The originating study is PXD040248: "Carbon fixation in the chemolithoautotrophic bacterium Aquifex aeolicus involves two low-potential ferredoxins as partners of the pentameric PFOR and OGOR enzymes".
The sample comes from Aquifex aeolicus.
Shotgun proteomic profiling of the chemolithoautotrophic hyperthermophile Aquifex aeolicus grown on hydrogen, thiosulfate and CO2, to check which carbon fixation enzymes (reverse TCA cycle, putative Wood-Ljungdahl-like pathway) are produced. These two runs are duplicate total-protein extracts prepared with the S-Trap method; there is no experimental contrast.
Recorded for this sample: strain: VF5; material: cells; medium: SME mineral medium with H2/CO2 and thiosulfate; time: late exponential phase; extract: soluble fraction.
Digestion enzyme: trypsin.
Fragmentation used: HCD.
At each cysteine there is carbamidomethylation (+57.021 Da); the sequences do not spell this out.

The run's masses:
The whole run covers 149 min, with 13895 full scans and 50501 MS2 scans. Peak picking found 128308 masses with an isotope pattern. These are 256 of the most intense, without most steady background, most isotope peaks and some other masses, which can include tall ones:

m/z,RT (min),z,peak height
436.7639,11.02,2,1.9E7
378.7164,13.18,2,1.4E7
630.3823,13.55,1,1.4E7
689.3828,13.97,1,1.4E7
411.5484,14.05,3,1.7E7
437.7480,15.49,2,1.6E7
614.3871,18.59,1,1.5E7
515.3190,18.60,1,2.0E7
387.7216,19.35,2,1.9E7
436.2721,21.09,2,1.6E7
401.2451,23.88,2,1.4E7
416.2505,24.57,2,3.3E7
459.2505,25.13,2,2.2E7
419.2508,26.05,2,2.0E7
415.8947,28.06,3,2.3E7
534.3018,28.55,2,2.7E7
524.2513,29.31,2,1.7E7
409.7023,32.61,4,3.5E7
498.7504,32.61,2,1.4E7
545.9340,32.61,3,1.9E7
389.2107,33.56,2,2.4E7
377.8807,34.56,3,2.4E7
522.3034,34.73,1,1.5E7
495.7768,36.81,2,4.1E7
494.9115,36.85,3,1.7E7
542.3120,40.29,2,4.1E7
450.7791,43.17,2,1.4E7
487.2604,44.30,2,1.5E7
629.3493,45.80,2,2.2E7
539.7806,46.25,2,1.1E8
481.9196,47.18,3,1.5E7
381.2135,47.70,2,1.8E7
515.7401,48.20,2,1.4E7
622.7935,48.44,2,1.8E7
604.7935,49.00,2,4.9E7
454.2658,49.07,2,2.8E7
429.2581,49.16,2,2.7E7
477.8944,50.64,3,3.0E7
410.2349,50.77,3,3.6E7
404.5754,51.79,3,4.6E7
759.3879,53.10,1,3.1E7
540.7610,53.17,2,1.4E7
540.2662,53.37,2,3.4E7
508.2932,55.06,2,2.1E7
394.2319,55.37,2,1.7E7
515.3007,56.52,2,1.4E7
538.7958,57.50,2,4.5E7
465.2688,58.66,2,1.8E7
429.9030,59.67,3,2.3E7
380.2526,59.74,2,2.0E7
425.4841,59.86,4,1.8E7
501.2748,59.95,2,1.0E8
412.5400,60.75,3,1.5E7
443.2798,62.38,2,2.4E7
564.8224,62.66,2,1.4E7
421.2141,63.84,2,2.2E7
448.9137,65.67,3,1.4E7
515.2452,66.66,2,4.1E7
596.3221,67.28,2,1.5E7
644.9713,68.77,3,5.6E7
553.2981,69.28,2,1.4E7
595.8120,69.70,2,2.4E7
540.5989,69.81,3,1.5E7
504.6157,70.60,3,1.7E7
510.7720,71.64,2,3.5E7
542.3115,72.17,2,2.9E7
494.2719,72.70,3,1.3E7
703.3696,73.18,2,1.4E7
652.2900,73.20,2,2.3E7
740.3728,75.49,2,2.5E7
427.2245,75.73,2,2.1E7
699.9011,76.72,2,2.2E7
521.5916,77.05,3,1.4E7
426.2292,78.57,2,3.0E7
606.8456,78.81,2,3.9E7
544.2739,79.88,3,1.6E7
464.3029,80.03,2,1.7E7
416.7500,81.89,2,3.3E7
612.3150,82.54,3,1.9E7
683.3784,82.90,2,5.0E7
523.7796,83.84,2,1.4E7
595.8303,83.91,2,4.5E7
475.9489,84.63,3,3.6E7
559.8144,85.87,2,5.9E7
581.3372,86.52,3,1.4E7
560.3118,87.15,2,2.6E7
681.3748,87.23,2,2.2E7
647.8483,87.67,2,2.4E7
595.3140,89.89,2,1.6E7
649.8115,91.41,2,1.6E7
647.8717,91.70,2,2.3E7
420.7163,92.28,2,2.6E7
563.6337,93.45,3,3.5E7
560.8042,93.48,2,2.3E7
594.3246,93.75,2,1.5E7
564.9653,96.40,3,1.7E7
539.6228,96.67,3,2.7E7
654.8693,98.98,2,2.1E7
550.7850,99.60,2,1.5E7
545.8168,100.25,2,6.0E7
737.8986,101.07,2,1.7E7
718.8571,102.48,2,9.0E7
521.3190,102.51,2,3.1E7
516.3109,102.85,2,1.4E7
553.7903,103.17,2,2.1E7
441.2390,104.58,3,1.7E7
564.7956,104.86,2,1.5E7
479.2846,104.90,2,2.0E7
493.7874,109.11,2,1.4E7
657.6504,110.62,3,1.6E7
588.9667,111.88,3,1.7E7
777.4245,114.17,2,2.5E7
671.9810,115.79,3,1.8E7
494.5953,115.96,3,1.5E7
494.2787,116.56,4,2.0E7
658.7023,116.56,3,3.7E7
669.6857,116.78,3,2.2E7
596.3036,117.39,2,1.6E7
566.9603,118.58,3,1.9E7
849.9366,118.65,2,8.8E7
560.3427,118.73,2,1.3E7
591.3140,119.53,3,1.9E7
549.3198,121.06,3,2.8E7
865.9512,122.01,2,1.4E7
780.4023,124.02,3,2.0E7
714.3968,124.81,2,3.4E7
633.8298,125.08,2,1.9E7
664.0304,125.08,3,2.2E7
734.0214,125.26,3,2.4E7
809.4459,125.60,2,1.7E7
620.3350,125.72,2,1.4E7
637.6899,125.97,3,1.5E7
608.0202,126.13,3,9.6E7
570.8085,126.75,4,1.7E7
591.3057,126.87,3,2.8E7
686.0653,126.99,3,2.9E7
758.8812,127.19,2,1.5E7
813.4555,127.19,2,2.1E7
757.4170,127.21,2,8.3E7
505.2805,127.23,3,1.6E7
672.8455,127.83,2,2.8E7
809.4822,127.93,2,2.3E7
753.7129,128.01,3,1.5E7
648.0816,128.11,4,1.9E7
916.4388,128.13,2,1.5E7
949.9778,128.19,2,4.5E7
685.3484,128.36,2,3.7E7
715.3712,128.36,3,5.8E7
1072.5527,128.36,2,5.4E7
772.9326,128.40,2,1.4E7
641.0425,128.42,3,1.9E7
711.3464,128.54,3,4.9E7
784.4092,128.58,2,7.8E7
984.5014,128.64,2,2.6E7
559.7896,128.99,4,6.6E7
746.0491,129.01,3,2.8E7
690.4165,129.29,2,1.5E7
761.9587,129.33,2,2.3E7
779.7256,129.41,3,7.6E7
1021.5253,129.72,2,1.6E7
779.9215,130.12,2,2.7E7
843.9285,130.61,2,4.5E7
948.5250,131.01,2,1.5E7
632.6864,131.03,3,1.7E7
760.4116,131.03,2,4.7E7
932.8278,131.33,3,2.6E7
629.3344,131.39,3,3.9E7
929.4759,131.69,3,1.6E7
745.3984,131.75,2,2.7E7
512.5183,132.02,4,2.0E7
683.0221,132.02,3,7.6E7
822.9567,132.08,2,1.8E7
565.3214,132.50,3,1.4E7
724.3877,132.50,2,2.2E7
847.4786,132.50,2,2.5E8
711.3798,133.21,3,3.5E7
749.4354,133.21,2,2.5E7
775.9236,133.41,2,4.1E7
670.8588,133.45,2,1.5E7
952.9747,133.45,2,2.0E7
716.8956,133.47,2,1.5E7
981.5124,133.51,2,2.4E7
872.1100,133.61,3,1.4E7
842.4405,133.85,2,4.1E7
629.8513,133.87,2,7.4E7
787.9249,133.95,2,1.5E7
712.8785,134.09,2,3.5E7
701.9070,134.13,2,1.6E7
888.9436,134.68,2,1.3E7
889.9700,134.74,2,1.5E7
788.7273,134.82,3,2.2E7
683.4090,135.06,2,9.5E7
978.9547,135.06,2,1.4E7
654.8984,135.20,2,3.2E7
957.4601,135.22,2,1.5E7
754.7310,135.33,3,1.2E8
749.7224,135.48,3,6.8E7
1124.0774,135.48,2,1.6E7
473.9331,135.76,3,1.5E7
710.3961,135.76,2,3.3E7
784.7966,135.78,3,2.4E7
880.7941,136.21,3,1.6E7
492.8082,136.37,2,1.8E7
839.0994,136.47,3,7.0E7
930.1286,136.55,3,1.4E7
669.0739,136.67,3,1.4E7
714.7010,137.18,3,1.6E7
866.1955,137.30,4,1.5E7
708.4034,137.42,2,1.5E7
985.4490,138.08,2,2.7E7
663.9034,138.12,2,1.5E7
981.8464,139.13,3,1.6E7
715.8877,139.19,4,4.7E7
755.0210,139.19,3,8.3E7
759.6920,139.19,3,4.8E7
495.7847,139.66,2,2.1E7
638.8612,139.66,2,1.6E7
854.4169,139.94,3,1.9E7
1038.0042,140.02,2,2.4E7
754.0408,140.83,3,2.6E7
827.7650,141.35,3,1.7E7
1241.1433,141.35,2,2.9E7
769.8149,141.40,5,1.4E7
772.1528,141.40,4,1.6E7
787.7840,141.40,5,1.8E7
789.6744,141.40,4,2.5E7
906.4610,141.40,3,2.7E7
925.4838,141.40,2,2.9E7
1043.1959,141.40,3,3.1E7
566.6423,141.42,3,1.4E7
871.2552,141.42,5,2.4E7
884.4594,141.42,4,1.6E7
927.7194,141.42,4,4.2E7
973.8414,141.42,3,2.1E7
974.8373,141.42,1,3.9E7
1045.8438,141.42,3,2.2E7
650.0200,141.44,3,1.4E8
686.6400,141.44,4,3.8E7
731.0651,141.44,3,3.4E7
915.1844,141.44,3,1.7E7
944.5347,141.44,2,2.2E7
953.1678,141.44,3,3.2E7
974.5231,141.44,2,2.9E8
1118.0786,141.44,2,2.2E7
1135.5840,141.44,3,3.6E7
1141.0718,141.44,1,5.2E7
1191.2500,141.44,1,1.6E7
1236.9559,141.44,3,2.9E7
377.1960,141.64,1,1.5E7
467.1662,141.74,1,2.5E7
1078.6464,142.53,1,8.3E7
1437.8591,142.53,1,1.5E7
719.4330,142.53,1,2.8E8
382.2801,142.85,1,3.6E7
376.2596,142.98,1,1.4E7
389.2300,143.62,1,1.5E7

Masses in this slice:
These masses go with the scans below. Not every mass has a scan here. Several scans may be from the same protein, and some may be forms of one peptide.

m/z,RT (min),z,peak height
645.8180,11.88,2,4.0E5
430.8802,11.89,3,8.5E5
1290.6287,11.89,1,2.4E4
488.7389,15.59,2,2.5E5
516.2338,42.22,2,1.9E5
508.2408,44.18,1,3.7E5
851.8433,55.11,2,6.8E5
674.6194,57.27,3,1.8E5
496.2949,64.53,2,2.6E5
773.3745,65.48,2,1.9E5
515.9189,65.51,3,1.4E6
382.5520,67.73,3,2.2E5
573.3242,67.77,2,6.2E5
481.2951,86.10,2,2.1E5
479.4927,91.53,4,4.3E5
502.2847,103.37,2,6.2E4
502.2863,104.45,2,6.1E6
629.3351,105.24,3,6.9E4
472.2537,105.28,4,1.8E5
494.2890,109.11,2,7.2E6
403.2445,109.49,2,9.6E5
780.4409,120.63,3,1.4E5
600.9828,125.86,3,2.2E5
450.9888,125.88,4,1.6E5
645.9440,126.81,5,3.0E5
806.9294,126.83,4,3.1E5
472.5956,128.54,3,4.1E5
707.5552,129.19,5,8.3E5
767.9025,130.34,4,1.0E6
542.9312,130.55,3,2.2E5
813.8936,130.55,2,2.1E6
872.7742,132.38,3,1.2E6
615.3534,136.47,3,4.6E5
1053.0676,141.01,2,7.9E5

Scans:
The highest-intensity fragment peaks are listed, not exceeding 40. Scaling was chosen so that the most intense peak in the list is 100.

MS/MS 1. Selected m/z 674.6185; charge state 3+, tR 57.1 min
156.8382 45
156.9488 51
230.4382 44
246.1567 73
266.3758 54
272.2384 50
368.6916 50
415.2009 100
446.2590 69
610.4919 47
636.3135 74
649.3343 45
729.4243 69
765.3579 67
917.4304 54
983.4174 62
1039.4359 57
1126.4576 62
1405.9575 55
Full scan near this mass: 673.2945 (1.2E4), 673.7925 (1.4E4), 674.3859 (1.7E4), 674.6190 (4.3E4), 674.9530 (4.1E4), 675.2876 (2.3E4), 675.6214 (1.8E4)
Peptide call: YREISSCSNCEDFQAR
How sure: very likely, 90%
Source protein: Serine--tRNA ligase (serS, O66647)
Labelled peaks: 246.1567 = y2, 368.6916 = b6^2, 636.3135 = y5, 649.3343 = b5, 765.3579 = y6, 983.4174 = b8, 1039.4359 = y8, 1126.4576 = y9

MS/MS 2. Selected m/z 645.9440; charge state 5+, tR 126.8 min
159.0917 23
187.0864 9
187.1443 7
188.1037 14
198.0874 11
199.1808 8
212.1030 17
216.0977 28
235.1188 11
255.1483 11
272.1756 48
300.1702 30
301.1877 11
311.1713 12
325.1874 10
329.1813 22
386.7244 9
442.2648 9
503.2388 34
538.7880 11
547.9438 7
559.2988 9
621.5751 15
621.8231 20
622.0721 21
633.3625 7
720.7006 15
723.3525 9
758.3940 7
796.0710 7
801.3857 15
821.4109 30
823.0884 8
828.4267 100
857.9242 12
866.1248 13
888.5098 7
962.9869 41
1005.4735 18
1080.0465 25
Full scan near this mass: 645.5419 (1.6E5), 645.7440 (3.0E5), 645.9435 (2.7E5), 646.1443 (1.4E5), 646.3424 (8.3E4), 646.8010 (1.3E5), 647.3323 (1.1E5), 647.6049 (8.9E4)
Peptide call: NTLLWIPNLPHPSVPVGEDEKDNVEVRR picked at isotope +2
How sure: very likely, 90%
Source protein: Serine--tRNA ligase (serS, O66647)
Labelled peaks: 159.0917 = imm. W, 188.1037 = a2, 198.0874 = b2-18, 212.1030 = PN internal, 216.0977 = b2, 235.1188 = PH internal, 272.1756 = LW-28 internal, 300.1702 = LW internal, 301.1877 = a3, 311.1713 = b3-18, 325.1874 = IPN internal, 329.1813 = b3, 386.7244 = y6^2, 442.2648 = b4, 547.9438 = y14^3, 559.2988 = PNLPH internal, 723.3525 = y12^2, 796.0710 = y21^3, 821.4109 = y14^2, 828.4267 = y22^3, 866.1248 = y23^3, 962.9869 = y17^2, 1080.0465 = y19^2

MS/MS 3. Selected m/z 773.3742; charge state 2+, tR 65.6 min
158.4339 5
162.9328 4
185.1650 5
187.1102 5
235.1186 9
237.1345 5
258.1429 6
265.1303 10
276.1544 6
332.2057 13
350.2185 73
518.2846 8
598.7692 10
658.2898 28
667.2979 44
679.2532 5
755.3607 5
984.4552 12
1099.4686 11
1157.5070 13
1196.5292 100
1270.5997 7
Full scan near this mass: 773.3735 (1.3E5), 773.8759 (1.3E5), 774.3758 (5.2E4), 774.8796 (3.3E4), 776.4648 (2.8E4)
Peptide call: IVHPDTSYDELEK
How sure: near certain, 99%
Source protein: Serine--tRNA ligase (serS, O66647)
Labelled peaks: 185.1650 = a2, 235.1186 = HP internal, 237.1345 = VH internal, 258.1429 = y2-18, 276.1544 = y2, 332.2057 = b3-18, 350.2185 = b3, 518.2846 = y4, 598.7692 = y10^2, 658.2898 = y11-18^2, 667.2979 = y11^2, 679.2532 = PDTSYD internal, 984.4552 = y8, 1099.4686 = y9, 1157.5070 = b10, 1196.5292 = y10, 1270.5997 = b11

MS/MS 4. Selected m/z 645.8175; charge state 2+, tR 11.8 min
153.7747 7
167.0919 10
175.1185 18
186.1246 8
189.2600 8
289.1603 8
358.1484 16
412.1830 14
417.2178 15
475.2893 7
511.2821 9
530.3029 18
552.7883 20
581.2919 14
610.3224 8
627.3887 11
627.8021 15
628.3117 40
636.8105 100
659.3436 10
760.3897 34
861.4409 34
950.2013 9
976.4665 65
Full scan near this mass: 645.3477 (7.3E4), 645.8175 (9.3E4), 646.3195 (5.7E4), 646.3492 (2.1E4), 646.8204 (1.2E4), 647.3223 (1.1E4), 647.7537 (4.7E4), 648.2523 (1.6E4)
Peptide call: EGKDTTEIQNR
How sure: near certain, 99%
Source protein: Serine--tRNA ligase (serS, O66647)
Labelled peaks: 175.1185 = y1, 186.1246 = GK internal, 289.1603 = y2, 412.1830 = b4-18, 417.2178 = y3, 530.3029 = y4, 552.7883 = y9^2, 581.2919 = y10^2, 636.8105 = precursor-18^2, 659.3436 = y5, 760.3897 = y6, 861.4409 = y7, 976.4665 = y8

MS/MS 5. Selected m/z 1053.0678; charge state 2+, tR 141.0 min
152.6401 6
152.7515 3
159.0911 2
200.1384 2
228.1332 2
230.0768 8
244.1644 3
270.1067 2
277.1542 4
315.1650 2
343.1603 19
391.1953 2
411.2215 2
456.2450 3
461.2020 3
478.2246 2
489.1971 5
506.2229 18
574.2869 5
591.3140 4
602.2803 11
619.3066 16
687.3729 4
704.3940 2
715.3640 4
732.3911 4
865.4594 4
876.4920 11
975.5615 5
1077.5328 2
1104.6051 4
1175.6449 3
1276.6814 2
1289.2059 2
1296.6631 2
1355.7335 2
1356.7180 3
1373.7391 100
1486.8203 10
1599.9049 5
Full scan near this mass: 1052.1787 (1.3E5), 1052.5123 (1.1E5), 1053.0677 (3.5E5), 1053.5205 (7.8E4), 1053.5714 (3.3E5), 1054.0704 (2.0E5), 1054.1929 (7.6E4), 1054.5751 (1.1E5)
Peptide call: DNLYLIPTAEVPLTNLYR
How sure: near certain, 99%
Source protein: Serine--tRNA ligase (serS, O66647)
Labelled peaks: 200.1384 = NL-28 internal, 228.1332 = NL internal, 230.0768 = b2, 277.1542 = LY internal, 315.1650 = a3, 343.1603 = b3, 391.1953 = NLY internal, 489.1971 = b4-17, 506.2229 = b4, 591.3140 = a5, 602.2803 = b5-17, 619.3066 = b5, 687.3729 = y12^2, 704.3940 = a6, 715.3640 = b6-17, 732.3911 = b6, 876.4920 = y7, 975.5615 = y8, 1104.6051 = y9, 1175.6449 = y10, 1276.6814 = y11, 1355.7335 = y12-18, 1356.7180 = y12-17, 1373.7391 = y12, 1486.8203 = y13, 1599.9049 = y14

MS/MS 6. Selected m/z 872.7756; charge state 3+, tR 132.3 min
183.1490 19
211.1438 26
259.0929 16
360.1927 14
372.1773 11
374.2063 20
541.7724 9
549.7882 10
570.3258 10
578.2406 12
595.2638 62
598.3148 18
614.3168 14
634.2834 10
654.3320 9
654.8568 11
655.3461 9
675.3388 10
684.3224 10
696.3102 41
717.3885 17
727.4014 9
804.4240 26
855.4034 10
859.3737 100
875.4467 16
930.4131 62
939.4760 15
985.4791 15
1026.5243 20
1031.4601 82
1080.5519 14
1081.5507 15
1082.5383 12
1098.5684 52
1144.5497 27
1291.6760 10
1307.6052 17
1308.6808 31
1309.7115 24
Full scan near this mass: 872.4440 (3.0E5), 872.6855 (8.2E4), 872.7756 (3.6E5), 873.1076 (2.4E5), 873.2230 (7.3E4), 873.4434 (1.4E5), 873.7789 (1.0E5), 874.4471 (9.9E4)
Peptide call: EEILKEENLPIYLTAYTPCYR picked at isotope +1
How sure: near certain, 99%
Source protein: Serine--tRNA ligase (serS, O66647)
Labelled peaks: 183.1490 = LP-28 internal, 211.1438 = LP internal, 259.0929 = b2, 372.1773 = b3, 374.2063 = PIY internal, 549.7882 = b9^2, 578.2406 = y4-17, 595.2638 = y4, 598.3148 = b10^2, 654.8568 = b11^2, 696.3102 = y5, 859.3737 = y6, 930.4131 = y7, 985.4791 = b8, 1031.4601 = y8, 1080.5519 = b9-18, 1081.5507 = b9-17, 1098.5684 = b9, 1144.5497 = y9, 1291.6760 = b11-17, 1307.6052 = y10

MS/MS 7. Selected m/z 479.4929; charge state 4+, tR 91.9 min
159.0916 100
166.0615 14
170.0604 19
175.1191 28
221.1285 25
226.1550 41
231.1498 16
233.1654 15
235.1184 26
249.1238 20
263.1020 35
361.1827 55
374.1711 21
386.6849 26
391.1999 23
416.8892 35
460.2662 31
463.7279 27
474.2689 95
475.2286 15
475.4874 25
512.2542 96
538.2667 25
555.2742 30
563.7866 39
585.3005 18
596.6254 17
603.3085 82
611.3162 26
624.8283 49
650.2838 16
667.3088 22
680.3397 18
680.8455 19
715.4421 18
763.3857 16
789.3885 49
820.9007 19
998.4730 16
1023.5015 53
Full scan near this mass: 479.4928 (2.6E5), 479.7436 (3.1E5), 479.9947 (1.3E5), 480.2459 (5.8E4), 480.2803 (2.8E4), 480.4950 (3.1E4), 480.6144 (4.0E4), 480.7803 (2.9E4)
Peptide call: KFDFEPKPHWEIGER
How sure: near certain, 99%
Source protein: Serine--tRNA ligase (serS, O66647)
Labelled peaks: 159.0916 = imm. W, 175.1191 = y1, 226.1550 = PK internal, 235.1184 = PH internal, 263.1020 = FD internal, 361.1827 = y3, 374.1711 = b3-17, 386.6849 = y6-17^2, 391.1999 = b3, 416.8892 = y10^3, 460.2662 = PKPH internal, 463.7279 = y7^2, 474.2689 = y4, 512.2542 = y8^2, 538.2667 = b4, 555.2742 = b9-17^2, 563.7866 = b9^2, 585.3005 = y5-18, 603.3085 = y5, 624.8283 = y10^2, 650.2838 = b5-17, 667.3088 = b5, 680.3397 = y11-18^2, 680.8455 = y11-18^2+i, 789.3885 = y6, 1023.5015 = y8

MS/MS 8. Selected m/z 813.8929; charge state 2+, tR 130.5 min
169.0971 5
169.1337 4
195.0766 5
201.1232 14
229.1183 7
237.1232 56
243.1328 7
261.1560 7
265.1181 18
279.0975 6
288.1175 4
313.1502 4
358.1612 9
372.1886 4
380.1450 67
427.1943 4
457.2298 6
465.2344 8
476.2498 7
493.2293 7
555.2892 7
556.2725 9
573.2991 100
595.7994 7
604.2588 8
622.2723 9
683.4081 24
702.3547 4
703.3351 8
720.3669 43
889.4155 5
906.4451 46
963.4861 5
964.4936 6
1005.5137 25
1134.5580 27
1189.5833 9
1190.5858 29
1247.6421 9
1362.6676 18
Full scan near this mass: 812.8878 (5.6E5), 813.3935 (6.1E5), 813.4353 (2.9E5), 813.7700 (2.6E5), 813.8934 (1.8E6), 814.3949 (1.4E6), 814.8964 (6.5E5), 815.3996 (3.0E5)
Peptide call: TYDIEVWFPSQNK
How sure: near certain, 99%
Source protein: Serine--tRNA ligase (serS, O66647)
Labelled peaks: 201.1232 = DI-28 internal, 229.1183 = DI internal, 237.1232 = a2, 243.1328 = IE internal, 261.1560 = y2, 265.1181 = b2, 279.0975 = YD internal, 313.1502 = PSQ internal, 358.1612 = DIE internal, 372.1886 = y3-17, 380.1450 = b3, 427.1943 = PSQN internal, 457.2298 = DIEV internal, 465.2344 = a4, 476.2498 = y4, 493.2293 = b4, 555.2892 = y5-18, 556.2725 = y5-17, 573.2991 = y5, 604.2588 = b5-18, 622.2723 = b5, 702.3547 = y6-18, 703.3351 = b6-18, 720.3669 = y6, 889.4155 = b7-18, 906.4451 = y7, 1005.5137 = y8, 1134.5580 = y9, 1247.6421 = y10, 1362.6676 = y11

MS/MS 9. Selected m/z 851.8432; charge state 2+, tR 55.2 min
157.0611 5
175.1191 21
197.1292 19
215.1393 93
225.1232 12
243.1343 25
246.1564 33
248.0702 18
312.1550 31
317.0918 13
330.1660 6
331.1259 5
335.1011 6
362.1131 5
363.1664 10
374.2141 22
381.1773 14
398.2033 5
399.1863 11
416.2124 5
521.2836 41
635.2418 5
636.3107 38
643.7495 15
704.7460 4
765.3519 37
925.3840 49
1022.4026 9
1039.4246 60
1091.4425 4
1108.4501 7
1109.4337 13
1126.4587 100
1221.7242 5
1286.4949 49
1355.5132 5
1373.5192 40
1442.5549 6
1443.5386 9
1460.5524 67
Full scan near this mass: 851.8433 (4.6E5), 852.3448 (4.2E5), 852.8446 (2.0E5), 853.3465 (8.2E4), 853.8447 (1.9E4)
Relative to scan 1, the neutral mass is about 319.16 Da lighter. The peaks in common include that scan's y2, y5, y6, y8 and y9. Moved by the same mass: scan 1's b5 to 330.1660 (b3 here).
Peptide call: EISSCSNCEDFQAR
How sure: near certain, 99%
Source protein: Serine--tRNA ligase (serS, O66647)
Labelled peaks: 175.1191 = y1, 215.1393 = a2, 225.1232 = b2-18, 243.1343 = b2, 246.1564 = y2, 248.0702 = SC internal, 312.1550 = b3-18, 317.0918 = SSC-18 internal, 330.1660 = b3, 335.1011 = SSC internal, 362.1131 = CSN internal, 374.2141 = y3, 399.1863 = b4-18, 521.2836 = y4, 635.2418 = y10-17^2, 636.3107 = y5, 643.7495 = y10^2, 765.3519 = y6, 925.3840 = y7, 1022.4026 = y8-17, 1039.4246 = y8, 1108.4501 = y9-18, 1109.4337 = y9-17, 1126.4587 = y9, 1286.4949 = y10, 1355.5132 = y11-18, 1373.5192 = y11, 1442.5549 = y12-18, 1443.5386 = y12-17, 1460.5524 = y12

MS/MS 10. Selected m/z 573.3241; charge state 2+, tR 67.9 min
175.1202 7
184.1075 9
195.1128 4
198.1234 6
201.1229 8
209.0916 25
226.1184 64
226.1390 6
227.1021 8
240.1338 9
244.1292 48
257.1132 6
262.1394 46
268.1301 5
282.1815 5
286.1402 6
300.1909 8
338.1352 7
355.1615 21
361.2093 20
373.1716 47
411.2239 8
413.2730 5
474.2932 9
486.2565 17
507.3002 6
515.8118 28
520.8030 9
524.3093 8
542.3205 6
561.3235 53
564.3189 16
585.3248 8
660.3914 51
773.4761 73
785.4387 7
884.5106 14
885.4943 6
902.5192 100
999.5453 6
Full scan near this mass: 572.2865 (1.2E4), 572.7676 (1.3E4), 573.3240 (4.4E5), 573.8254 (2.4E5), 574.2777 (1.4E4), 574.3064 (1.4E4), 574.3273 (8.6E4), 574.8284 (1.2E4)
Peptide call: DKELVSLVDK
How sure: near certain, 99%
Source protein: Serine--tRNA ligase (serS, O66647)
Labelled peaks: 201.1229 = SL internal, 226.1184 = b2-18, 227.1021 = b2-17, 244.1292 = b2, 262.1394 = y2, 282.1815 = LVS-18 internal, 300.1909 = LVS internal, 355.1615 = b3-18, 361.2093 = y3, 373.1716 = b3, 413.2730 = LVSL internal, 474.2932 = y4, 486.2565 = b4, 507.3002 = y9-17^2, 515.8118 = y9^2, 561.3235 = y5, 564.3189 = precursor-18^2, 585.3248 = b5, 660.3914 = y6, 773.4761 = y7, 785.4387 = b7, 884.5106 = b8, 885.4943 = y8-17, 902.5192 = y8, 999.5453 = b9

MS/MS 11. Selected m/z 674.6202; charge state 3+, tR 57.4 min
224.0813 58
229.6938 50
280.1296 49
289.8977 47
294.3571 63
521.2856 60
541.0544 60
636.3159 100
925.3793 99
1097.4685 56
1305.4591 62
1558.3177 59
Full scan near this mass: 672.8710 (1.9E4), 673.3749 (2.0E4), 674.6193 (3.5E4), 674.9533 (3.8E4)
Relative to scan 9, the neutral mass is about 319.17 Da heavier. Shared peaks include scan 9's y4, y5 and y7.
Peptide call: YREISSCSNCEDFQAR
How sure: toss-up, 60%
Alternatives: none of these - toss-up, 40%
Source protein: Serine--tRNA ligase (serS, O66647), if the peptide is right
Labelled peaks: 521.2856 = y4, 636.3159 = y5, 925.3793 = y7, 1097.4685 = b9

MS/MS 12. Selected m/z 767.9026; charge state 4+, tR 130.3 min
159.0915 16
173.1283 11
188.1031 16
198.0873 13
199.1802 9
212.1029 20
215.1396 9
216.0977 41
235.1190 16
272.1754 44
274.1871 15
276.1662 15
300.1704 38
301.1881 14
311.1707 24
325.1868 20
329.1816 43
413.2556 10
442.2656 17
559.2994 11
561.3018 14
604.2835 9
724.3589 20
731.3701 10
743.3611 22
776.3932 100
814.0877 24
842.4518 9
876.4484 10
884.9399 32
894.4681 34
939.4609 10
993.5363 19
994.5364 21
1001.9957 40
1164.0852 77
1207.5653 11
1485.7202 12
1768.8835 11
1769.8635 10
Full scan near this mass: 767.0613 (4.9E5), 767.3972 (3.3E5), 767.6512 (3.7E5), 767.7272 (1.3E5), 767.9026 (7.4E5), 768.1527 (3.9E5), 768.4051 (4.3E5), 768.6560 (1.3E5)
Peptide call: NTLLWIPNLPHPSVPVGEDEKDNVEVR picked at isotope +1
How sure: very likely, 90%
Source protein: Serine--tRNA ligase (serS, O66647)
Labelled peaks: 159.0915 = imm. W, 188.1031 = a2, 198.0873 = b2-18, 212.1029 = PN internal, 215.1396 = TL internal, 216.0977 = b2, 235.1190 = PH internal, 272.1754 = LW-28 internal, 274.1871 = y2, 300.1704 = LW internal, 301.1881 = a3, 311.1707 = b3-18, 325.1868 = IPN internal, 329.1816 = b3, 413.2556 = LLW internal, 442.2656 = b4, 559.2994 = PNLPH internal, 731.3701 = y6, 743.3611 = y13^2, 776.3932 = y21^3, 814.0877 = y22^3, 884.9399 = y16^2, 1001.9957 = y18^2, 1164.0852 = y21^2, 1485.7202 = y13, 1768.8835 = y16

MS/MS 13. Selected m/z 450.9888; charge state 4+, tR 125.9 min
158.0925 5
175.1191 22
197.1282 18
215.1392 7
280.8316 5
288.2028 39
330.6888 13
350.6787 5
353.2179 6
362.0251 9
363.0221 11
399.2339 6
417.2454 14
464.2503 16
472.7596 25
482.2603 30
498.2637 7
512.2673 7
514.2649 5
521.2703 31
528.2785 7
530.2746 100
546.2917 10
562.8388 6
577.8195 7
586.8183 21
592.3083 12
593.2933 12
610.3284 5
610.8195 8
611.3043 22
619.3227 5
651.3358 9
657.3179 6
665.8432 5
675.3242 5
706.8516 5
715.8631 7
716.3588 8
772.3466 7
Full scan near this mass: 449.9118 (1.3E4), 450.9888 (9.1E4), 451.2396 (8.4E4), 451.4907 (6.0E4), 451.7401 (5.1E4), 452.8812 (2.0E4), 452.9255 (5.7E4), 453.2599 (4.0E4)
Peptide call: ELKEEIDRLEEELR
How sure: near certain, 99%
Source protein: Serine--tRNA ligase (serS, O66647)
Labelled peaks: 158.0925 = y1-17, 175.1191 = y1, 215.1392 = a2, 288.2028 = y2, 353.2179 = b3-18, 399.2339 = y3-18, 417.2454 = y3, 464.2503 = y7-17^2, 472.7596 = y7^2, 482.2603 = b4-18, 498.2637 = b8-18^2, 514.2649 = EIDR internal, 521.2703 = y8-18^2, 528.2785 = y4-18, 530.2746 = y8^2, 546.2917 = y4, 577.8195 = y9-18^2, 586.8183 = y9^2, 611.3043 = b5-18, 619.3227 = b10-18^2, 651.3358 = y10^2, 657.3179 = y5-18, 675.3242 = y5, 706.8516 = y11-18^2, 715.8631 = y11^2, 716.3588 = y11^2+i

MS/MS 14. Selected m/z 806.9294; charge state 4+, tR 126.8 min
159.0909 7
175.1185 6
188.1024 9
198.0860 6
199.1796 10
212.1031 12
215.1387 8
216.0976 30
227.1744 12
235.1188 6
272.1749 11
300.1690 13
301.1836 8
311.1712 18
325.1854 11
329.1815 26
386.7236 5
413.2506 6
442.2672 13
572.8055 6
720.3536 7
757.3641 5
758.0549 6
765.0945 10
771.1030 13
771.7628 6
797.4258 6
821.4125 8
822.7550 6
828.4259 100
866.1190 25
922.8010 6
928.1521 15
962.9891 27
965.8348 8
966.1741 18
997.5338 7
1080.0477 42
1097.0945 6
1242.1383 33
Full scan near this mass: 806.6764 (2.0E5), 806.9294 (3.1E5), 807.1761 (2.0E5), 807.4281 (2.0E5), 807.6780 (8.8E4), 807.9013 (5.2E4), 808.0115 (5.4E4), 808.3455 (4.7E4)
Peptide call: NTLLWIPNLPHPSVPVGEDEKDNVEVRR picked at isotope +1
How sure: very likely, 90%
Source protein: Serine--tRNA ligase (serS, O66647)
Labelled peaks: 159.0909 = imm. W, 175.1185 = y1, 188.1024 = a2, 198.0860 = b2-18, 199.1796 = LL-28 internal, 212.1031 = PN internal, 215.1387 = TL internal, 216.0976 = b2, 227.1744 = LL internal, 235.1188 = PH internal, 272.1749 = LW-28 internal, 300.1690 = LW internal, 301.1836 = a3, 311.1712 = b3-18, 325.1854 = IPN internal, 329.1815 = b3, 386.7236 = y6^2, 442.2672 = b4, 572.8055 = y9^2, 758.0549 = y20^3, 821.4125 = y14^2, 828.4259 = y22^3, 866.1190 = y23^3, 928.1521 = y24^3, 962.9891 = y17^2, 965.8348 = y25^3, 966.1741 = y25^3+i, 1080.0477 = y19^2, 1242.1383 = y22^2

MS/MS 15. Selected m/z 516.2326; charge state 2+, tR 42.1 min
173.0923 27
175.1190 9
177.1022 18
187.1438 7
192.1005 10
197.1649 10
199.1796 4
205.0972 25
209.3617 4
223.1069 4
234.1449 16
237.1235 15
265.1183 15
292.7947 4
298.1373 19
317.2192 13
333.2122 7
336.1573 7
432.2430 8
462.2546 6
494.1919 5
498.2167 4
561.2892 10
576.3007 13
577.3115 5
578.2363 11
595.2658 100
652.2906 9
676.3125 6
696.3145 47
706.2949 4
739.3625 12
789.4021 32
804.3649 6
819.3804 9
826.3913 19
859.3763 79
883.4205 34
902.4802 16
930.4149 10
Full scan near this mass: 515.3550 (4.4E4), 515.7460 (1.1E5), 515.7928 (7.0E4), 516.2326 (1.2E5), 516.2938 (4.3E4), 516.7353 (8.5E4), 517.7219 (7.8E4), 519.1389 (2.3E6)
Peptide call: TAYTPCYR
How sure: near certain, 99%
Source protein: Serine--tRNA ligase (serS, O66647)
Labelled peaks: 173.0923 = b2, 175.1190 = y1, 237.1235 = YT-28 internal, 265.1183 = YT internal, 298.1373 = y4^2, 336.1573 = b3, 498.2167 = y3, 578.2363 = y4-17, 595.2658 = y4, 696.3145 = y5, 859.3763 = y6, 930.4149 = y7

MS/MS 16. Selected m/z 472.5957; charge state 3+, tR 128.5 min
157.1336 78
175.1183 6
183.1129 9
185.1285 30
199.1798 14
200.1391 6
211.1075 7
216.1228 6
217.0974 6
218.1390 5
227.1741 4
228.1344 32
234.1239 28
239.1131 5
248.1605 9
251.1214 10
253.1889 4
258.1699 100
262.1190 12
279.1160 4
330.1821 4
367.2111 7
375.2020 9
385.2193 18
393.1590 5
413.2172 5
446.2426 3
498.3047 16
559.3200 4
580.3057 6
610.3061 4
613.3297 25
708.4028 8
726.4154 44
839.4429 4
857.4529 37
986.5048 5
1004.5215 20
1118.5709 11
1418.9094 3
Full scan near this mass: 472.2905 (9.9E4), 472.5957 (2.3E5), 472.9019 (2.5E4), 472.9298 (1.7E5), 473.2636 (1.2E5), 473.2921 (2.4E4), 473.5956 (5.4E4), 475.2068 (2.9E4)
Peptide call: ALINFMLDLHTK
How sure: near certain, 99%
Source protein: Serine--tRNA ligase (serS, O66647)
Labelled peaks: 157.1336 = a2, 185.1285 = b2, 199.1798 = LI-28 internal, 200.1391 = IN-28 internal, 227.1741 = LI internal, 228.1344 = IN internal, 234.1239 = NF-28 internal, 239.1131 = HT internal, 248.1605 = y2, 251.1214 = FM-28 internal, 262.1190 = NF internal, 279.1160 = FM internal, 367.2111 = y3-18, 375.2020 = INF internal, 385.2193 = y3, 393.1590 = NFM internal, 498.3047 = y4, 559.3200 = b5, 613.3297 = y5, 708.4028 = y6-18, 726.4154 = y6, 839.4429 = y7-18, 857.4529 = y7, 986.5048 = y8-18, 1004.5215 = y8, 1118.5709 = y9

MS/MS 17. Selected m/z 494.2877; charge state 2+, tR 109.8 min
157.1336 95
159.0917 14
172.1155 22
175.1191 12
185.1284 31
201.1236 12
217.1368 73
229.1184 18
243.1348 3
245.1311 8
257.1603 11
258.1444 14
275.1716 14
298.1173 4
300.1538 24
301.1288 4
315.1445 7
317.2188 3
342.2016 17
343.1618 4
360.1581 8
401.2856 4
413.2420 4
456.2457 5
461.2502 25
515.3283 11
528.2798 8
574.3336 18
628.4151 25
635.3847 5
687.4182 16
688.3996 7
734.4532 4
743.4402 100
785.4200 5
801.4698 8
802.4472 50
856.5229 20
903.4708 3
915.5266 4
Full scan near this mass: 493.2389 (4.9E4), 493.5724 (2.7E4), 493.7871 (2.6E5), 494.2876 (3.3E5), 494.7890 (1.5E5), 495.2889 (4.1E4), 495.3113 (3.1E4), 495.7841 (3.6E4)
Peptide call: MIDINLIR
How sure: near certain, 98%
Source protein: Serine--tRNA ligase (serS, O66647)
Labelled peaks: 175.1191 = y1, 217.1368 = a2, 245.1311 = b2, 342.2016 = IDI internal, 343.1618 = DIN internal, 360.1581 = b3, 401.2856 = y3, 456.2457 = IDIN internal, 515.3283 = y4, 628.4151 = y5, 743.4402 = y6, 856.5229 = y7
Further peaks fit a co-eluting peptide: ALDLLWQK, 2+, precursor 493.79. Ions: 185.1284 = b2, 275.1716 = y2, 300.1538 = b3, 413.2420 = b4, 461.2502 = y3, 574.3336 = y4, 687.4182 = y5, 802.4472 = y6, 915.5266 = y7

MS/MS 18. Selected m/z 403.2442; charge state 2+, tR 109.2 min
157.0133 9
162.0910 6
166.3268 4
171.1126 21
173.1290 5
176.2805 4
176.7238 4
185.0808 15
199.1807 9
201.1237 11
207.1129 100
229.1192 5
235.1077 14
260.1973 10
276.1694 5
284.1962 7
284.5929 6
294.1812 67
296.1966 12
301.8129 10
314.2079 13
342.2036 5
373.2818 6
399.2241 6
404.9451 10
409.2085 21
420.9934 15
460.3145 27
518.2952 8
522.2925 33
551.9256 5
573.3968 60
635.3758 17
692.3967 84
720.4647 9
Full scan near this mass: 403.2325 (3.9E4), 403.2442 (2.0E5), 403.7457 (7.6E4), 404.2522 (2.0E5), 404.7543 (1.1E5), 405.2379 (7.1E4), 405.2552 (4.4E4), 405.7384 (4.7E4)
Peptide call: LGILDFK
How sure: near certain, 99%
Source protein: Serine--tRNA ligase (serS, O66647)
Labelled peaks: 171.1126 = b2, 276.1694 = y2-18, 284.1962 = b3, 294.1812 = y2, 342.2036 = ILD internal, 399.2241 = GILD internal, 409.2085 = y3, 522.2925 = y4, 635.3758 = y5, 692.3967 = y6

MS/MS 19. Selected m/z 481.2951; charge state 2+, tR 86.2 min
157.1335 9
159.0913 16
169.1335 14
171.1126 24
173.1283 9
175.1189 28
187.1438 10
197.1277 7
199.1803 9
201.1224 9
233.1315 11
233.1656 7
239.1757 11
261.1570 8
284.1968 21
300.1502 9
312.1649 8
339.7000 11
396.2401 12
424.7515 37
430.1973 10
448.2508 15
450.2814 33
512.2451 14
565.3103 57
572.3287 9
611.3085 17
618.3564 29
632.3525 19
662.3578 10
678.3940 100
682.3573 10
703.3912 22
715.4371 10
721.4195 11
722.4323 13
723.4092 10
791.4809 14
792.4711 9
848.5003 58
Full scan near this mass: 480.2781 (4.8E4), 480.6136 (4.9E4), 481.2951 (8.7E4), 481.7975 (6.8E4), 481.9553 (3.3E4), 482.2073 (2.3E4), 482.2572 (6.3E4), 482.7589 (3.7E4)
Compared with scan 18, this peptide measures about 156.10 Da heavier. The peaks in common include that scan's b2 and b3. Shifted by that mass: that scan's y2 to 450.2814 (y3 here), y3 to 565.3103 (y4 here), y4 to 678.3940 (y5 here), y5 to 791.4809 (y6 here), y6 to 848.5003 (y7 here).
Peptide call: LGILDFKR
How sure: near certain, 99%
Source protein: Serine--tRNA ligase (serS, O66647)
Labelled peaks: 171.1126 = b2, 175.1189 = y1, 284.1968 = b3, 339.7000 = y5^2, 396.2401 = y6^2, 424.7515 = y7^2, 450.2814 = y3, 565.3103 = y4, 678.3940 = y5, 791.4809 = y6, 848.5003 = y7

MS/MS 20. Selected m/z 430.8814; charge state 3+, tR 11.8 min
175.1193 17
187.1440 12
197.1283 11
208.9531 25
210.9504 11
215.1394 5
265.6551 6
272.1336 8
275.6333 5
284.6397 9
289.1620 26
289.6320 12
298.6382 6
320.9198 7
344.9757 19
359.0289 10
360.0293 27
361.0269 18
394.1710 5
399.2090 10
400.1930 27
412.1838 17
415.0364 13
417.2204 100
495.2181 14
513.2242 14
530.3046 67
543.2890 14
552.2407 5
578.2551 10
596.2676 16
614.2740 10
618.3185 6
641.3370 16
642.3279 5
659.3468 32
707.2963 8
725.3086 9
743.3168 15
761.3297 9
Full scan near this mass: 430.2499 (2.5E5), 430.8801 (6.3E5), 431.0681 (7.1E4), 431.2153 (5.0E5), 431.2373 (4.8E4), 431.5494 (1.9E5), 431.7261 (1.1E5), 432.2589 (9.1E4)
The same neutral mass as scan 4, at another charge and at about the same time. Recurring here: scan 4's y1, y2, y3, y4 and y5.
Peptide call: EGKDTTEIQNR
How sure: near certain, 99%
Source protein: Serine--tRNA ligase (serS, O66647)
Labelled peaks: 175.1193 = y1, 265.6551 = y4^2, 272.1336 = y2-17, 289.1620 = y2, 399.2090 = y3-18, 400.1930 = y3-17, 412.1838 = b4-18, 417.2204 = y3, 530.3046 = y4, 614.2740 = b6-18, 641.3370 = y5-18, 659.3468 = y5, 743.3168 = b7-18, 761.3297 = b7

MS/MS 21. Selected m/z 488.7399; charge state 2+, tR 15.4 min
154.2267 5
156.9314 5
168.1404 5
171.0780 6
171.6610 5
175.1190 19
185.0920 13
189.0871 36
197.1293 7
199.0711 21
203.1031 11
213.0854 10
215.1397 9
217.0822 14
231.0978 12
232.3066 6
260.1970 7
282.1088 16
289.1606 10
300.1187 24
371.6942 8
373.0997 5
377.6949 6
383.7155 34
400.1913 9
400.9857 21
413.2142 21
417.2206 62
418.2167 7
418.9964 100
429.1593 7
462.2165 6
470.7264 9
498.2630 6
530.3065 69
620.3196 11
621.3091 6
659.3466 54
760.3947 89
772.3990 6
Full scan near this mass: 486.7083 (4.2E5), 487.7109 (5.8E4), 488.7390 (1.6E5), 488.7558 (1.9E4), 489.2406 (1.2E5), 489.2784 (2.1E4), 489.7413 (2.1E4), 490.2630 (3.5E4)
Compared with scan 4, this peptide measures about 314.16 Da lighter. The peaks in common include scan 4's y1, y2, y3, y4, y5 and y6.
Peptide call: DTTEIQNR
How sure: near certain, 99%
Source protein: Serine--tRNA ligase (serS, O66647)
Labelled peaks: 175.1190 = y1, 185.0920 = TT-18 internal, 189.0871 = a2, 199.0711 = b2-18, 203.1031 = TT internal, 213.0854 = TE-18 internal, 217.0822 = b2, 231.0978 = TE internal, 289.1606 = y2, 300.1187 = b3-18, 371.6942 = y6-18^2, 400.1913 = y3-17, 417.2206 = y3, 429.1593 = b4-18, 530.3065 = y4, 659.3466 = y5, 760.3947 = y6

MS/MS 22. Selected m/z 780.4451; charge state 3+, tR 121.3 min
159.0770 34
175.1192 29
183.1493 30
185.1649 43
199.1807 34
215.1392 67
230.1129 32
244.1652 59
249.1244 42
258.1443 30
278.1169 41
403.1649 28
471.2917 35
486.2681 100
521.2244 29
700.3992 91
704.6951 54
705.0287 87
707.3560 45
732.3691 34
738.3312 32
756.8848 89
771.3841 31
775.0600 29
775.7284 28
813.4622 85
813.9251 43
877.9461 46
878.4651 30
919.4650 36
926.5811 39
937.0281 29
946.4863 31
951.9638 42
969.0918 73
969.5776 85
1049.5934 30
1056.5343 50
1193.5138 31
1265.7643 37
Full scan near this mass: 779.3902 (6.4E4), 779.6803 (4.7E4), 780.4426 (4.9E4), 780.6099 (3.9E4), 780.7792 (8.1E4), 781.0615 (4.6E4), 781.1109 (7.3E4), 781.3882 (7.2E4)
Peptide call: EICPPHLVKPEILIGTGQLPK
How sure: very likely, 90%
Source protein: Serine--tRNA ligase (serS, O66647)
Labelled peaks: 215.1392 = a2, 244.1652 = y2, 403.1649 = b3, 700.3992 = y7, 926.5811 = y9, 946.4863 = b8, 969.0918 = y18^2, 1265.7643 = y12

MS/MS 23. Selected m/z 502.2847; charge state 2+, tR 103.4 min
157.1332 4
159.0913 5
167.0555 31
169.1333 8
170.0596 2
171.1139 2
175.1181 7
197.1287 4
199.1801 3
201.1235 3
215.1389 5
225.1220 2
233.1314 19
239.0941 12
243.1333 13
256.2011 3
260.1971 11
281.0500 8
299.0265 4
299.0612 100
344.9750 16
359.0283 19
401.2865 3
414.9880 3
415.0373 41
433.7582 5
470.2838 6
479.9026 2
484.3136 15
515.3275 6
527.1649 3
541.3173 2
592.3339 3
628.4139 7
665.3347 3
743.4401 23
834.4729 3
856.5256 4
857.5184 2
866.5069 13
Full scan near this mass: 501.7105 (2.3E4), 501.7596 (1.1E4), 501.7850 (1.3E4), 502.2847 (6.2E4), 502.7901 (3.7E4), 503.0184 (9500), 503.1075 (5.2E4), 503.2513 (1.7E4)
Against scan 17, the neutral mass is about 15.99 Da heavier. Recurring here: that scan's y1, y3, y4, y5, y6 and y7.
Peptide call: M[Oxidation]IDINLIR
How sure: near certain, 99%
Source protein: Serine--tRNA ligase (serS, O66647)
Labelled peaks: 175.1181 = y1, 197.1287 = b2-64, 233.1314 = a2, 401.2865 = y3, 470.2838 = precursor-64^2, 515.3275 = y4, 628.4139 = y5, 743.4401 = y6, 856.5256 = y7

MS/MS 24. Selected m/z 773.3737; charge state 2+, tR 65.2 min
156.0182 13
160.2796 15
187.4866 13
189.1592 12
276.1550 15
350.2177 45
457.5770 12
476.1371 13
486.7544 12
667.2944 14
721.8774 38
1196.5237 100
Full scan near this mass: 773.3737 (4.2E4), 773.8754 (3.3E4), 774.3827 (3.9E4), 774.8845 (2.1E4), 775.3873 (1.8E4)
Same precursor as scan 3 and at about the same time. Shared peaks include that scan's b3, y2, y10 and y11^2.
Peptide call: IVHPDTSYDELEK
How sure: very likely, 90%
Source protein: Serine--tRNA ligase (serS, O66647)
Labelled peaks: 276.1550 = y2, 350.2177 = b3, 667.2944 = y11^2, 1196.5237 = y10

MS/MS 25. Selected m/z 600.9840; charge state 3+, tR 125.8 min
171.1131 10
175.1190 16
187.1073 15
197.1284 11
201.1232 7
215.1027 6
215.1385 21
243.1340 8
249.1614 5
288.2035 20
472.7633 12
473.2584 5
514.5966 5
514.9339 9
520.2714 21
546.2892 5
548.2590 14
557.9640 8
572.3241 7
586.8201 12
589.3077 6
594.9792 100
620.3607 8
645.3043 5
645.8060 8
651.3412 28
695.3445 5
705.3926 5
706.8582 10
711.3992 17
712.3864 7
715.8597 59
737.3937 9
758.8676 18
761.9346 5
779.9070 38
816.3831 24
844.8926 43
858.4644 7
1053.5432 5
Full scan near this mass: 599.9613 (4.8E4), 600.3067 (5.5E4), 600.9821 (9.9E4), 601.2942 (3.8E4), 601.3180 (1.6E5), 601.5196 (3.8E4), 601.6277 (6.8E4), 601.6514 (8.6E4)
Same neutral mass as scan 13, at another charge and at about the same time. Recurring here: that scan's y1, y2, y4, y7^2, y9^2, y10^2 and y11^2.
Peptide call: ELKEEIDRLEEELR
How sure: near certain, 99%
Source protein: Serine--tRNA ligase (serS, O66647)
Labelled peaks: 175.1190 = y1, 215.1385 = a2, 243.1340 = b2, 288.2035 = y2, 472.7633 = y7^2, 520.2714 = y12^3, 546.2892 = y4, 586.8201 = y9^2, 594.9792 = precursor-18^3, 651.3412 = y10^2, 706.8582 = y11-18^2, 715.8597 = y11^2, 779.9070 = y12^2

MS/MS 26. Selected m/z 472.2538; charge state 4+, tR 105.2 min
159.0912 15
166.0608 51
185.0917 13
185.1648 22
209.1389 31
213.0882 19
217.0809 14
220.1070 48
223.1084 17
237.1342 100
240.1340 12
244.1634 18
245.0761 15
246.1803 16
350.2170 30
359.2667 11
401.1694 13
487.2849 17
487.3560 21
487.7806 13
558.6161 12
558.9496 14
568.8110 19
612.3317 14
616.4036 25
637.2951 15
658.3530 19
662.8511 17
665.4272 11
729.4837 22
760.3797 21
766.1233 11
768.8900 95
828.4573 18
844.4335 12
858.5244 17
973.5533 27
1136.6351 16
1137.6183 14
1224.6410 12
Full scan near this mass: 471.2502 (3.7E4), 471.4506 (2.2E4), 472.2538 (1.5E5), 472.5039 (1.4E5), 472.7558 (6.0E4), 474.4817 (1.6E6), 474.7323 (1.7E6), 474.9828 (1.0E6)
Against scan 3, this peptide measures about 340.25 Da heavier. The peaks in common include scan 3's b3. Shifted by that mass, divided by the ion's charge: that scan's y2 to 616.4036 (y5 here), y4 to 858.5244 (y7 here), y10^2 to 768.8900 (y13^2 here).
Peptide call: IVHPDTSYDELEKLVK
How sure: near certain, 99%
Source protein: Serine--tRNA ligase (serS, O66647)
Labelled peaks: 185.0917 = PD-28 internal, 185.1648 = a2, 209.1389 = VH-28 internal, 213.0882 = PD internal, 217.0809 = DT internal, 237.1342 = VH internal, 245.0761 = DE internal, 246.1803 = y2, 350.2170 = b3, 359.2667 = y3, 487.2849 = y8^2, 487.3560 = y4, 558.6161 = y14^3, 558.9496 = y14^3+i, 568.8110 = y9^2, 612.3317 = y10^2, 616.4036 = y5, 662.8511 = y11^2, 729.4837 = y6, 760.3797 = y13-17^2, 768.8900 = y13^2, 858.5244 = y7, 973.5533 = y8

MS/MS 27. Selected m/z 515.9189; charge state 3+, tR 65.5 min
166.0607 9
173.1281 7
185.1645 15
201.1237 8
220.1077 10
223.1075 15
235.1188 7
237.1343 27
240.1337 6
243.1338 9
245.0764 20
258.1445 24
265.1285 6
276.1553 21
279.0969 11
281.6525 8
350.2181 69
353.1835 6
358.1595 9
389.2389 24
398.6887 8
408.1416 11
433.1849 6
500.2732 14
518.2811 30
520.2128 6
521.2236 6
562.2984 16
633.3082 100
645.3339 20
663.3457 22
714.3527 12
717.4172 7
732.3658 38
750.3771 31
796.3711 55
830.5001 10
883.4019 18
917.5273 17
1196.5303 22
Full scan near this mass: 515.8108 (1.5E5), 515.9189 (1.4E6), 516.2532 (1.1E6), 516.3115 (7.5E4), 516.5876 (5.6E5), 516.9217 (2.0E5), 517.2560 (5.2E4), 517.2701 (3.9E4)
The same neutral mass as scan 3, at another charge and at about the same time. Shared peaks include that scan's b3, y2, y4 and y10.
Peptide call: IVHPDTSYDELEK
How sure: near certain, 99%
Source protein: Serine--tRNA ligase (serS, O66647)
Labelled peaks: 185.1645 = a2, 235.1188 = HP internal, 237.1343 = VH internal, 243.1338 = EL internal, 245.0764 = DE internal, 258.1445 = y2-18, 276.1553 = y2, 279.0969 = YD internal, 281.6525 = b5^2, 350.2181 = b3, 358.1595 = DEL internal, 389.2389 = y3, 398.6887 = y6^2, 408.1416 = YDE internal, 500.2732 = y4-18, 518.2811 = y4, 521.2236 = YDEL internal, 562.2984 = b5, 633.3082 = y5, 645.3339 = b6-18, 663.3457 = b6, 732.3658 = b7-18, 750.3771 = b7, 796.3711 = y6, 883.4019 = y7, 1196.5303 = y10

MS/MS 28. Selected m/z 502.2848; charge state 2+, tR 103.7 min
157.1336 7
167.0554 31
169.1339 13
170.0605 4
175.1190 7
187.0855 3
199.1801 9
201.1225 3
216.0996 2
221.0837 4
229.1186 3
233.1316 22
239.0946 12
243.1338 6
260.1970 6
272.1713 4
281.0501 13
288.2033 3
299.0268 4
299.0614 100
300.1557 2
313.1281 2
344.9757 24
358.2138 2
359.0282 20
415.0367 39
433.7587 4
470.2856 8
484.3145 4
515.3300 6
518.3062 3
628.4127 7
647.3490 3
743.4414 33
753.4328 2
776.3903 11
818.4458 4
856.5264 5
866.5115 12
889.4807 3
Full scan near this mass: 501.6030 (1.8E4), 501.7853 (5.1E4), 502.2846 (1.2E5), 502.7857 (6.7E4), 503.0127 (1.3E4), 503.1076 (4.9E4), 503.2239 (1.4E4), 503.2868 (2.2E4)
Same precursor as scan 23 and at about the same time. The peaks in common include that scan's y1, y4, y5, y6 and y7.
Peptide call: M[Oxidation]IDINLIR
How sure: near certain, 99%
Source protein: Serine--tRNA ligase (serS, O66647)
Labelled peaks: 175.1190 = y1, 233.1316 = a2, 288.2033 = y2, 470.2856 = precursor-64^2, 515.3300 = y4, 628.4127 = y5, 743.4414 = y6, 856.5264 = y7
Further peaks fit a co-eluting peptide: LLEEFVPR, 2+, precursor 501.78. Ions: 272.1713 = y2, 518.3062 = y4, 647.3490 = y5, 776.3903 = y6, 889.4807 = y7

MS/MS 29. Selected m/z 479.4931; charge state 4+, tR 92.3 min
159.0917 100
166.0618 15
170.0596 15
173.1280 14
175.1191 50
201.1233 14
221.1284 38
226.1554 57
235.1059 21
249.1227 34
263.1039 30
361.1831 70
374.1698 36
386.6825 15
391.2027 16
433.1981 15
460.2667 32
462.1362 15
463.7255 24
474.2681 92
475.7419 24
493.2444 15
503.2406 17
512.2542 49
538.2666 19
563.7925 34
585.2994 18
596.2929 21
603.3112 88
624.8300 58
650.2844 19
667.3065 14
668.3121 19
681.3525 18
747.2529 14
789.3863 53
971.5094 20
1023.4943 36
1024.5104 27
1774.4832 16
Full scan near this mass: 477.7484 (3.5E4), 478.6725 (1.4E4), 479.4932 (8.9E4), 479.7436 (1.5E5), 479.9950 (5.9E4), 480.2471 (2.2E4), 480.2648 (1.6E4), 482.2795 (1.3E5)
The same precursor as scan 7 and at about the same time. Recurring here: scan 7's y3, y4, y5, y6, y7^2, y8, y8^2 and y10^2.
Peptide call: KFDFEPKPHWEIGER
How sure: near certain, 99%
Source protein: Serine--tRNA ligase (serS, O66647)
Labelled peaks: 159.0917 = imm. W, 175.1191 = y1, 226.1554 = PK internal, 235.1059 = FD-28 internal, 263.1039 = FD internal, 361.1831 = y3, 374.1698 = b3-17, 386.6825 = y6-17^2, 391.2027 = b3, 460.2667 = PKPH internal, 463.7255 = y7^2, 474.2681 = y4, 503.2406 = y8-18^2, 512.2542 = y8^2, 538.2666 = b4, 563.7925 = b9^2, 585.2994 = y5-18, 596.2929 = y14^3, 603.3112 = y5, 624.8300 = y10^2, 650.2844 = b5-17, 667.3065 = b5, 789.3863 = y6, 971.5094 = b8-18, 1023.4943 = y8

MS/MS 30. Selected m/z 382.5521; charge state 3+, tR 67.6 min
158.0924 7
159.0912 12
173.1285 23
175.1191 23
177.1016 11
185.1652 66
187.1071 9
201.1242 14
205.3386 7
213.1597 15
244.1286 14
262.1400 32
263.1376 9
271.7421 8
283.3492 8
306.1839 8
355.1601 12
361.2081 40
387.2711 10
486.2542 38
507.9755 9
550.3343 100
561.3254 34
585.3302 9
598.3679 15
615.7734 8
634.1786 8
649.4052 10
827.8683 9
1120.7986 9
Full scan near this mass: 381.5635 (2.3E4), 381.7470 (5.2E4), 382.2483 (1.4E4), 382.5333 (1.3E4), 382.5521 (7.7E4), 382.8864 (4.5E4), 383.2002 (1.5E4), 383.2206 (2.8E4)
The same neutral mass as scan 10, in a different charge state and at about the same time. The peaks in common include scan 10's b2, b4, b5, y2, y3 and y5.
Peptide call: DKELVSLVDK
How sure: near certain, 99%
Source protein: Serine--tRNA ligase (serS, O66647)
Labelled peaks: 244.1286 = b2, 262.1400 = y2, 355.1601 = b3-18, 361.2081 = y3, 486.2542 = b4, 561.3254 = y5, 585.3302 = b5

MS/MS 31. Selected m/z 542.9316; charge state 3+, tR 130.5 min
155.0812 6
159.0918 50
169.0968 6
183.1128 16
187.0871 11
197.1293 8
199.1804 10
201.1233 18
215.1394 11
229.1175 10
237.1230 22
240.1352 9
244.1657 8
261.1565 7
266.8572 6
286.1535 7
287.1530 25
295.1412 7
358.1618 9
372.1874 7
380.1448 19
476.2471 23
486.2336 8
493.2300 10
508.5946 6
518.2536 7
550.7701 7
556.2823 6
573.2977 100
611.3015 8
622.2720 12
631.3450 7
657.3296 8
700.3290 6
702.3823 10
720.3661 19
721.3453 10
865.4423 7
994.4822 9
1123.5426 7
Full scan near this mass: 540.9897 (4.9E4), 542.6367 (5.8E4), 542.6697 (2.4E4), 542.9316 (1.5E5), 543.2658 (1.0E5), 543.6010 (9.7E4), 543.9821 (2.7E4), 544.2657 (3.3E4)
The same neutral mass as scan 8, at another charge and at about the same time. Recurring here: scan 8's b3, b4, b5, y2, y4, y5 and y6.
Peptide call: TYDIEVWFPSQNK
How sure: near certain, 99%
Source protein: Serine--tRNA ligase (serS, O66647)
Labelled peaks: 159.0918 = imm. W, 201.1233 = DI-28 internal, 229.1175 = DI internal, 237.1230 = a2, 261.1565 = y2, 286.1535 = VW internal, 287.1530 = y5^2, 358.1618 = DIE internal, 372.1874 = y3-17, 380.1448 = b3, 476.2471 = y4, 493.2300 = b4, 573.2977 = y5, 622.2720 = b5, 720.3661 = y6, 721.3453 = b6

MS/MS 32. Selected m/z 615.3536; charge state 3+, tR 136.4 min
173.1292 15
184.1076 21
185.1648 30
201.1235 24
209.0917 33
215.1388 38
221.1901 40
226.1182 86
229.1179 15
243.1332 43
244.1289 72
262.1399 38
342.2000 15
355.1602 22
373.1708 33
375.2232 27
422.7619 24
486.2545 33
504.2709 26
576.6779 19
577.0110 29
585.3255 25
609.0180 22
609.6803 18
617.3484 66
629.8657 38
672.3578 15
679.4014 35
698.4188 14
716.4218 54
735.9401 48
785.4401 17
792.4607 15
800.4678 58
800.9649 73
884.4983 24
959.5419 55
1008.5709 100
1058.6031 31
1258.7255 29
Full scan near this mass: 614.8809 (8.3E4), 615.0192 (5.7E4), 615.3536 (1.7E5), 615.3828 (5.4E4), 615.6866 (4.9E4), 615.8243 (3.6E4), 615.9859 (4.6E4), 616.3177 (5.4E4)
Peptide call: DKELVSLVDKVLELDK picked at isotope +1
How sure: near certain, 99%
Source protein: Serine--tRNA ligase (serS, O66647)
Labelled peaks: 173.1292 = SL-28 internal, 201.1235 = SL internal, 215.1388 = EL-28 internal, 226.1182 = b2-18, 229.1179 = LD internal, 243.1332 = EL internal, 244.1289 = b2, 262.1399 = y2, 342.2000 = ELV internal, 355.1602 = b3-18, 373.1708 = b3, 375.2232 = y3, 422.7619 = y7^2, 486.2545 = b4, 504.2709 = y4, 576.6779 = y15^3, 577.0110 = y15^3+i, 585.3255 = b5, 609.0180 = precursor-18^3, 617.3484 = y5, 629.8657 = y11^2, 672.3578 = b6, 679.4014 = y12^2, 698.4188 = y6-18, 716.4218 = y6, 735.9401 = y13^2, 785.4401 = b7, 800.4678 = y14^2, 800.9649 = y14^2+i, 884.4983 = b8, 959.5419 = y8, 1058.6031 = y9, 1258.7255 = y11

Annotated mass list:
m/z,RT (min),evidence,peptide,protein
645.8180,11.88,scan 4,EGKDTTEIQNR,serS
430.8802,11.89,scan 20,EGKDTTEIQNR,serS
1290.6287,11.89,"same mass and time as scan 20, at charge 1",EGKDTTEIQNR,serS
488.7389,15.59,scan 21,DTTEIQNR,serS
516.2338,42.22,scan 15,TAYTPCYR,serS
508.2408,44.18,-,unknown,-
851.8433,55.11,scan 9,EISSCSNCEDFQAR,serS
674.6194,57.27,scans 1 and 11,YREISSCSNCEDFQAR,serS
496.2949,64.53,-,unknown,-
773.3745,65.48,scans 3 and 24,IVHPDTSYDELEK,serS
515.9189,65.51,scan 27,IVHPDTSYDELEK,serS
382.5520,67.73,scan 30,DKELVSLVDK,serS
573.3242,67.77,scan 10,DKELVSLVDK,serS
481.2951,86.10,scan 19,LGILDFKR,serS
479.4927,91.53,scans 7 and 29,KFDFEPKPHWEIGER,serS
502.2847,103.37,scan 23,M[Oxidation]IDINLIR,serS
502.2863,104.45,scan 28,M[Oxidation]IDINLIR,serS
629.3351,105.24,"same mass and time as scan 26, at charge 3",IVHPDTSYDELEKLVK,serS
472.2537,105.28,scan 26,IVHPDTSYDELEKLVK,serS
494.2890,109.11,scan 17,MIDINLIR,serS
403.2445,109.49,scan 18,LGILDFK,serS
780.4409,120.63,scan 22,EICPPHLVKPEILIGTGQLPK,serS
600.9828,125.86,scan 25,ELKEEIDRLEEELR,serS
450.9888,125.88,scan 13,ELKEEIDRLEEELR,serS
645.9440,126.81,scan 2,NTLLWIPNLPHPSVPVGEDEKDNVEVRR picked at isotope +2,serS
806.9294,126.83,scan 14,NTLLWIPNLPHPSVPVGEDEKDNVEVRR picked at isotope +1,serS
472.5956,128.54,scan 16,ALINFMLDLHTK,serS
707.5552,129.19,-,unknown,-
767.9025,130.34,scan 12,NTLLWIPNLPHPSVPVGEDEKDNVEVR picked at isotope +1,serS
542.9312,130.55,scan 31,TYDIEVWFPSQNK,serS
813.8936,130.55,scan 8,TYDIEVWFPSQNK,serS
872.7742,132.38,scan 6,EEILKEENLPIYLTAYTPCYR picked at isotope +1,serS
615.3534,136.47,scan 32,DKELVSLVDKVLELDK picked at isotope +1,serS
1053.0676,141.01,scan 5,DNLYLIPTAEVPLTNLYR,serS

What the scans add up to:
- Scans 1, 2, 3, 4, 5, 6, 7, 8, 9, 10, 12, 13, 14, 15, 16, 17, 18, 19, 20, 21, 22, 23, 24, 25, 26, 27, 28, 29, 30, 31 and 32: 21 peptides of Serine--tRNA ligase (serS, O66647). These scans cover residues 1-8, 22-37, 66-76, 79-92, 100-127, 133-155, 177-188, 193-213, 224-262, 289-304 and 334-362 of its 425 residues. Scan 11 may belong here too.